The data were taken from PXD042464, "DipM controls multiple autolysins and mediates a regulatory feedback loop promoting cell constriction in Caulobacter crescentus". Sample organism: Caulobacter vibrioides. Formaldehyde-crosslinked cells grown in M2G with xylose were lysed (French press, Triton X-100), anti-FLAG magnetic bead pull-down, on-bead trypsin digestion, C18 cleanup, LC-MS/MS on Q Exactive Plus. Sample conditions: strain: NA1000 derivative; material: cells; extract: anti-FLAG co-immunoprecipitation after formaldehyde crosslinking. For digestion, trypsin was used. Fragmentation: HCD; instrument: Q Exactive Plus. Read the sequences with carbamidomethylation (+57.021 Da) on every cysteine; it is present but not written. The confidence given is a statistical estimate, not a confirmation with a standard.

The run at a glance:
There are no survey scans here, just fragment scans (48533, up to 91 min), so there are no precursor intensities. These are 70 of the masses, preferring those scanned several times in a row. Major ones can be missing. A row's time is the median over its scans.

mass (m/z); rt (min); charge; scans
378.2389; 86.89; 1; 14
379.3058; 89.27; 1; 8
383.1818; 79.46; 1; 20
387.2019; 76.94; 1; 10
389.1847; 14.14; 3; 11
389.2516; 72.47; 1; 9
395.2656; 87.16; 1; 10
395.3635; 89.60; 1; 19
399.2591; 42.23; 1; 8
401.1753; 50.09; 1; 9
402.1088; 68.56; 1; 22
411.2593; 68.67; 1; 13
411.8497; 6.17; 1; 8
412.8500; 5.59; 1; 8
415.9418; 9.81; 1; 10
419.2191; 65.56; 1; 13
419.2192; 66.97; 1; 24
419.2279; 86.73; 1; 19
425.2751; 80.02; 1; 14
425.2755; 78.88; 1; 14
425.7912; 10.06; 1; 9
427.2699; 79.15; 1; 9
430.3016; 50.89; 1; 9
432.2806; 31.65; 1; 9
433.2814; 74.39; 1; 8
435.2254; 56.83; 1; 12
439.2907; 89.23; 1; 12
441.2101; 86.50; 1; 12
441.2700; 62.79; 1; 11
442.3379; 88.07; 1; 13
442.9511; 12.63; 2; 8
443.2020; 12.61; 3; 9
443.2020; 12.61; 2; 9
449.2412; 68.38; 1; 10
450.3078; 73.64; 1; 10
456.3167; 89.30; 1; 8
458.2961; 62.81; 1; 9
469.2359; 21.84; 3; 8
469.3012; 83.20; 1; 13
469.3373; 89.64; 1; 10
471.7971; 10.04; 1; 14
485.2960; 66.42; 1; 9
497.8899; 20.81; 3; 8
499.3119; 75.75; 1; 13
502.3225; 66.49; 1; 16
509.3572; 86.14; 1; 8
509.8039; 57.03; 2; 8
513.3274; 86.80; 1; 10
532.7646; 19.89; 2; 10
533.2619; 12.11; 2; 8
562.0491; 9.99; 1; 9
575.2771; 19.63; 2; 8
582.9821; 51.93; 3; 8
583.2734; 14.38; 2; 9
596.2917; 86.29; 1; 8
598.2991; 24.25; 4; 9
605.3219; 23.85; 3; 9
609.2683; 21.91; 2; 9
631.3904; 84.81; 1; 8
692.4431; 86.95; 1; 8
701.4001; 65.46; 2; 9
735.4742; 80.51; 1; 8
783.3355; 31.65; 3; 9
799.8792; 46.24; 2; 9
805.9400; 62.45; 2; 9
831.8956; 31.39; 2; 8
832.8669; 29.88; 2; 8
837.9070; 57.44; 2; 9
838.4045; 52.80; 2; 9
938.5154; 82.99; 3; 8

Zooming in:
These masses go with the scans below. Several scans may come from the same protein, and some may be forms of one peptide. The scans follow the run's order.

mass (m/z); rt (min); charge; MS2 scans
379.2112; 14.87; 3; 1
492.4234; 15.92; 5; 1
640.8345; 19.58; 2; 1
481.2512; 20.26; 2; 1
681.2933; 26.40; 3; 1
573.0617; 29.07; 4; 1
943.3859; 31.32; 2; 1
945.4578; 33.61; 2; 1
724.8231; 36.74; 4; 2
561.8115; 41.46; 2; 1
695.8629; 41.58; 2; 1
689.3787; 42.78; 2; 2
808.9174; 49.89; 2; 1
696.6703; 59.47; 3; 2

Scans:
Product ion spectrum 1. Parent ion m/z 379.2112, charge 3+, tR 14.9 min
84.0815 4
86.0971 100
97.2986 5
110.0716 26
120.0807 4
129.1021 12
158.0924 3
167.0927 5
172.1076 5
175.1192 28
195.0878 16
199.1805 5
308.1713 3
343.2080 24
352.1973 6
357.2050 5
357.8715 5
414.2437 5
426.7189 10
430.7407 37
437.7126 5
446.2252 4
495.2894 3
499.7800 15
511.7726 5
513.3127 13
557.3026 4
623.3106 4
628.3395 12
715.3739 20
ID: ILGHSDVAPAR
P(correct): 99%
Other possibilities: none close
Fragment assignments: 86.0971 (imm(L/I)); 110.0716 (imm(H)); 158.0924 (y1-NH3); 167.0927 (int(GH-CO)); 172.1076 (y3 2+); 175.1192 (y1); 195.0878 (int(GH)); 199.1805 (a2); 308.1713 (int(LGH)); 343.2080 (y3); 414.2437 (y4); 426.7189 (y8 2+); 446.2252 (y9-H2O 2+); 511.7726 (y10 2+); 513.3127 (y5); 623.3106 (b6); 628.3395 (y6); 715.3739 (y7)

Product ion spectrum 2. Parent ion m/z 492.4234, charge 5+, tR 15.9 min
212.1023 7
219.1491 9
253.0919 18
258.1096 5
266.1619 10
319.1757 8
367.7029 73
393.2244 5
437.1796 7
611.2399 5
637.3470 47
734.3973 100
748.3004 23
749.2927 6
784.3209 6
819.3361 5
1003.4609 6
ID: ASAADTHDHAHDDDHKPPFFAR
P(correct): 60%
Other possibilities: something else [40%]
Fragment assignments: 212.1023 (b3-H2O); 253.0919 (int(HD)); 258.1096 (int(AAD)); 266.1619 (int(HK)); 319.1757 (y5 2+); 367.7029 (y6 2+); 393.2244 (y3); 637.3470 (y5); 734.3973 (y6)

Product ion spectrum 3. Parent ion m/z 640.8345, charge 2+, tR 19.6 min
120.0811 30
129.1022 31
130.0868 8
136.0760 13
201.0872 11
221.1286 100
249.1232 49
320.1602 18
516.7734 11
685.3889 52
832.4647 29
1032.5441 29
ID: TFAEFPKNQAK
P(correct): 90%
Other possibilities: none close
Fragment assignments: 120.0811 (imm(F)); 129.1022 (y1-H2O); 130.0868 (y1-NH3); 201.0872 (int(AE)); 221.1286 (a2); 249.1232 (b2); 320.1602 (b3); 516.7734 (y9 2+); 685.3889 (y6); 832.4647 (y7); 1032.5441 (y9)

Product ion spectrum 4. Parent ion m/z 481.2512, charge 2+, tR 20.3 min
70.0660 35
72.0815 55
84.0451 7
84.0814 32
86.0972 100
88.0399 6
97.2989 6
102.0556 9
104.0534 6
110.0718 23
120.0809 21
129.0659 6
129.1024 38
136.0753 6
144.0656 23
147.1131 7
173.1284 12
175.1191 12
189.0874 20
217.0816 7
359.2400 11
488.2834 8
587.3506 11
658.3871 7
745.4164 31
ID: DTSAVELAR
P(correct): 99%
Other possibilities: none close
Fragment assignments: 72.0815 (imm(V)); 84.0451 (imm(E-H2O)); 86.0972 (imm(L/I)); 88.0399 (a1); 102.0556 (imm(E)); 175.1191 (y1); 189.0874 (a2); 217.0816 (b2); 359.2400 (y3); 488.2834 (y4); 587.3506 (y5); 658.3871 (y6); 745.4164 (y7)

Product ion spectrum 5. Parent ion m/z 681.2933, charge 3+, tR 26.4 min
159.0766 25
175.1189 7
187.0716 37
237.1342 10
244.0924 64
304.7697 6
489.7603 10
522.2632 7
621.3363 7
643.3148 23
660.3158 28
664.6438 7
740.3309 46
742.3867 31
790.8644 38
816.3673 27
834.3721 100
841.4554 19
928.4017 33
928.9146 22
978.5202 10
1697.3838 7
ID: DAGMSTCCGGIVGMGEQRR
P(correct): 90%
Other possibilities: none close
Fragment assignments: 159.0766 (a2); 175.1189 (y1); 187.0716 (b2); 244.0924 (b3); 660.3158 (y12 2+); 740.3309 (y13 2+); 790.8644 (y14 2+); 816.3673 (y7-NH3); 834.3721 (y15 2+); 928.4017 (y17 2+)

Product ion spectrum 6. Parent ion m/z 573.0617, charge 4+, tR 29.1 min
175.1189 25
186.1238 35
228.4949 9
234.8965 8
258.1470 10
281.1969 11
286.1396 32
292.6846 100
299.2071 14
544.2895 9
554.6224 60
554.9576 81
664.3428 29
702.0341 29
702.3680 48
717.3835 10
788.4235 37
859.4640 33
ID: GKLTLDPARHDSLWDGRPVR
P(correct): 90%
Other possibilities: none close
Fragment assignments: 175.1189 (y1); 186.1238 (b2); 281.1969 (b3-H2O); 292.6846 (y5 2+); 299.2071 (b3); 554.6224 (y14 3+); 554.9576 (y14 3+ 13C); 664.3428 (y17 3+); 702.0341 (y18 3+); 702.3680 (y18 3+ 13C)

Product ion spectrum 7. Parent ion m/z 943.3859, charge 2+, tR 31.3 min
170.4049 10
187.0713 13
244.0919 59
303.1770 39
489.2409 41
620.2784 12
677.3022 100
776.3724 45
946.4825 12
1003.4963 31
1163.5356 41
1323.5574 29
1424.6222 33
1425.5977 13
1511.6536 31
ID: DAGMSTCCGGIVGMGEQR
P(correct): 99%
Other possibilities: none close
Fragment assignments: 187.0713 (b2); 244.0919 (b3); 303.1770 (y2); 489.2409 (y4); 620.2784 (y5); 677.3022 (y6); 776.3724 (y7); 946.4825 (y9); 1003.4963 (y10); 1163.5356 (y11); 1323.5574 (y12); 1424.6222 (y13); 1511.6536 (y14)

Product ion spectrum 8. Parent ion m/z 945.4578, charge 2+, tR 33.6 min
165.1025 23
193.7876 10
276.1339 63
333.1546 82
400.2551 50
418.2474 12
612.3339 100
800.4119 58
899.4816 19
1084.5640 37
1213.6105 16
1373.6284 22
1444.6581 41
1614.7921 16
ID: FQGLACEGQVSTPDGPVK
P(correct): 99%
Other possibilities: none close
Fragment assignments: 276.1339 (b2); 333.1546 (b3); 400.2551 (y4); 612.3339 (y6); 800.4119 (y8); 899.4816 (y9); 1084.5640 (y11); 1213.6105 (y12); 1373.6284 (y13); 1444.6581 (y14); 1614.7921 (y16)

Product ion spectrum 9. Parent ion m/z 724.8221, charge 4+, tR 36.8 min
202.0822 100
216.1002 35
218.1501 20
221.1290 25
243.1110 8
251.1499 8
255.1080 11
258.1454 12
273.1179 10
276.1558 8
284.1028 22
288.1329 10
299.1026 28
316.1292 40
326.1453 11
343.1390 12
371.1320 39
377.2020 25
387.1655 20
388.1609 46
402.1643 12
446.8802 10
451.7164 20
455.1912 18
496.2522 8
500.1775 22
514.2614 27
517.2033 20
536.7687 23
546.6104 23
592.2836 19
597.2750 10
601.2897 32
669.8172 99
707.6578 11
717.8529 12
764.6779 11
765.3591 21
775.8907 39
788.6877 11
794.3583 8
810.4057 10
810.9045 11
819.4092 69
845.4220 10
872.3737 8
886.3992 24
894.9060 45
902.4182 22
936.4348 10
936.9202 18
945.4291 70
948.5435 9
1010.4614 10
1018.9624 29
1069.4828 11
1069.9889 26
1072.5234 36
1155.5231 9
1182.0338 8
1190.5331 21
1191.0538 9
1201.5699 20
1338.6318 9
ID: unassigned

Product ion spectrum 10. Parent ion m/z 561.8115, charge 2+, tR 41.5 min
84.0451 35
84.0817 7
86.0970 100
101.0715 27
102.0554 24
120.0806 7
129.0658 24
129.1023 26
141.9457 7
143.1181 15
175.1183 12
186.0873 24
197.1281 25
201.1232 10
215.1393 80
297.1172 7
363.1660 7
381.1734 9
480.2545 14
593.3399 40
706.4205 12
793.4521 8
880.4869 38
ID: EISSLLYAAR
P(correct): 99%
Other possibilities: none close
Fragment assignments: 84.0451 (imm(E-H2O)); 86.0970 (imm(L/I)); 102.0554 (a1); 175.1183 (y1); 201.1232 (int(IS)); 215.1393 (a2); 480.2545 (y4); 593.3399 (y5); 706.4205 (y6); 793.4521 (y7); 880.4869 (y8)

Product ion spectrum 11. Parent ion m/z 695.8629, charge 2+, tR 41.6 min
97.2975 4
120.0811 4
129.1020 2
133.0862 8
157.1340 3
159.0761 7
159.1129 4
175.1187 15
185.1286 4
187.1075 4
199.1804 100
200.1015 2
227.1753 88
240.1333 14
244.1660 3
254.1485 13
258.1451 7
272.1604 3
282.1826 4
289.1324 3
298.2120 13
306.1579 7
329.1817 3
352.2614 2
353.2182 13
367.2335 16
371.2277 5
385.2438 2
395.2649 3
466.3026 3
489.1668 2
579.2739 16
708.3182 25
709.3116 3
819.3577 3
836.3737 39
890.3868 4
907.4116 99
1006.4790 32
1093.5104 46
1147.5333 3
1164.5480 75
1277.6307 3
ID: LLASVAQECLMR
P(correct): 99%
Other possibilities: none close
Fragment assignments: 157.1340 (int(LA-CO)); 159.0761 (int(AS)); 159.1129 (int(SV-CO)); 175.1187 (y1); 185.1286 (int(LA)); 187.1075 (int(SV)); 199.1804 (a2); 200.1015 (int(AQ)); 227.1753 (b2); 240.1333 (int(ASV-H2O)); 254.1485 (int(LAS-H2O)); 258.1451 (int(ASV)); 272.1604 (int(LAS)); 289.1324 (y2-NH3); 298.2120 (b3); 306.1579 (y2); 329.1817 (int(ASVA)); 367.2335 (b4-H2O); 371.2277 (int(LASV)); 385.2438 (b4); 466.3026 (b5-H2O); 579.2739 (y4); 708.3182 (y5); 836.3737 (y6); 890.3868 (y7-NH3); 907.4116 (y7); 1006.4790 (y8); 1093.5104 (y9); 1164.5480 (y10); 1277.6307 (y11)

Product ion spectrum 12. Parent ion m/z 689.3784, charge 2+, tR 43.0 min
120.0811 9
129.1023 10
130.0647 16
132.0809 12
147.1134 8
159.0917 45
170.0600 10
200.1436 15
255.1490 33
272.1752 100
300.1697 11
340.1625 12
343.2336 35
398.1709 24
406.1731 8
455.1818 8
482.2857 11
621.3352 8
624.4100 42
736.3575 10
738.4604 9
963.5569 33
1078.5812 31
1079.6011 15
ID: WIDPQNPIAPVK
P(correct): 99%
Other possibilities: none close
Fragment assignments: 129.1023 (y1-H2O); 147.1134 (y1); 159.0917 (imm(W)); 272.1752 (a2); 300.1697 (b2); 340.1625 (int(PQN)); 343.2336 (y3); 482.2857 (y9 2+); 621.3352 (int(PQNPIA)); 624.4100 (y6); 738.4604 (y7); 963.5569 (y9); 1078.5812 (y10)

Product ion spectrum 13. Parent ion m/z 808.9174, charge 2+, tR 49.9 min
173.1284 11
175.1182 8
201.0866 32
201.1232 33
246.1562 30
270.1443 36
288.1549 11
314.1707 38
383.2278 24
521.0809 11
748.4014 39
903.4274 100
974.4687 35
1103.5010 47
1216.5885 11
ID: SLSLIEAPSPNFDAR
P(correct): 99%
Other possibilities: none close
Fragment assignments: 173.1284 (a2); 175.1182 (y1); 201.0866 (int(EA)); 201.1232 (b2); 246.1562 (y2); 270.1443 (b3-H2O); 288.1549 (b3); 314.1707 (int(IEA)); 383.2278 (b4-H2O); 903.4274 (y8); 974.4687 (y9); 1103.5010 (y10); 1216.5885 (y11)

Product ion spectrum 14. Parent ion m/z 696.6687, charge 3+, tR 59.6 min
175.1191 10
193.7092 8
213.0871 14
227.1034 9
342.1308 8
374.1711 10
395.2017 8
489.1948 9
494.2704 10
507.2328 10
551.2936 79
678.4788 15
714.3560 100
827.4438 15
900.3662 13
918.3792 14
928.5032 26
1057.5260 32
ID: QVDPEFDSIETLYGVGYR
P(correct): 99%
Other possibilities: none close
Fragment assignments: 175.1191 (y1); 213.0871 (int(DP)); 227.1034 (int(PE)); 342.1308 (int(DPE)); 374.1711 (int(PEF)); 395.2017 (y3); 489.1948 (int(DPEF)); 494.2704 (y4); 551.2936 (y5); 714.3560 (y6); 827.4438 (y7); 900.3662 (b8-H2O); 918.3792 (b8); 928.5032 (y8); 1057.5260 (y9)

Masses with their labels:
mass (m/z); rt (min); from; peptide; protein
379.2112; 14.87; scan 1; ILGHSDVAPAR; N-acetylmuramoyl-L-alanine amidase (A0A0H3CAA9)
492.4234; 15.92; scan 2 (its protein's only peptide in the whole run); ASAADTHDHAHDDDHKPPFFAR (uncertain); coxA, if the peptide is right (rests on one peptide)
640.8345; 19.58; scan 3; TFAEFPKNQAK; NTF2 superfamily protein (A0A0H3C8T1)
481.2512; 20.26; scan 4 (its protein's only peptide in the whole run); DTSAVELAR; DUF5076 domain-containing protein (A0A0H3CDA6) (rests on one peptide)
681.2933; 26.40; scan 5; DAGMSTCCGGIVGMGEQRR; bioB
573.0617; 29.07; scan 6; GKLTLDPARHDSLWDGRPVR; chvI
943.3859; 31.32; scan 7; DAGMSTCCGGIVGMGEQR; bioB
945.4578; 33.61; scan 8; FQGLACEGQVSTPDGPVK; pth
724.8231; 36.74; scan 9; unknown; -
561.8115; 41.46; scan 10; EISSLLYAAR; miaA
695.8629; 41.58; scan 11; LLASVAQECLMR; Acyl-CoA thioesterase 2 (A0A0H3CDZ4)
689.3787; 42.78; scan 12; WIDPQNPIAPVK; Acyl-CoA thioesterase 2 (A0A0H3CDZ4)
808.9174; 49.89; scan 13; SLSLIEAPSPNFDAR; N-acetylmuramoyl-L-alanine amidase (A0A0H3CAA9)
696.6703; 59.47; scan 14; QVDPEFDSIETLYGVGYR; chvI

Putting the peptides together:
- Scans 1 and 13: 2 peptides of N-acetylmuramoyl-L-alanine amidase (CCNA_02650, A0A0H3CAA9). These scans cover residues 2-16 and 130-140 of its 242 residues.
- Scans 5 and 7: 2 peptides of Biotin synthase (bioB, B8H640). These scans cover residues 187-205 of its 341 residues.
- Scans 6 and 14: 2 peptides of Two-component response regulator chvI (chvI, A0A0H3C437). These scans cover residues 141-160 and 214-231 of its 235 residues.
- Scans 11 and 12: 2 peptides of Acyl-CoA thioesterase 2 (CCNA_03764, A0A0H3CDZ4). These scans cover residues 160-171 and 270-281 of its 284 residues.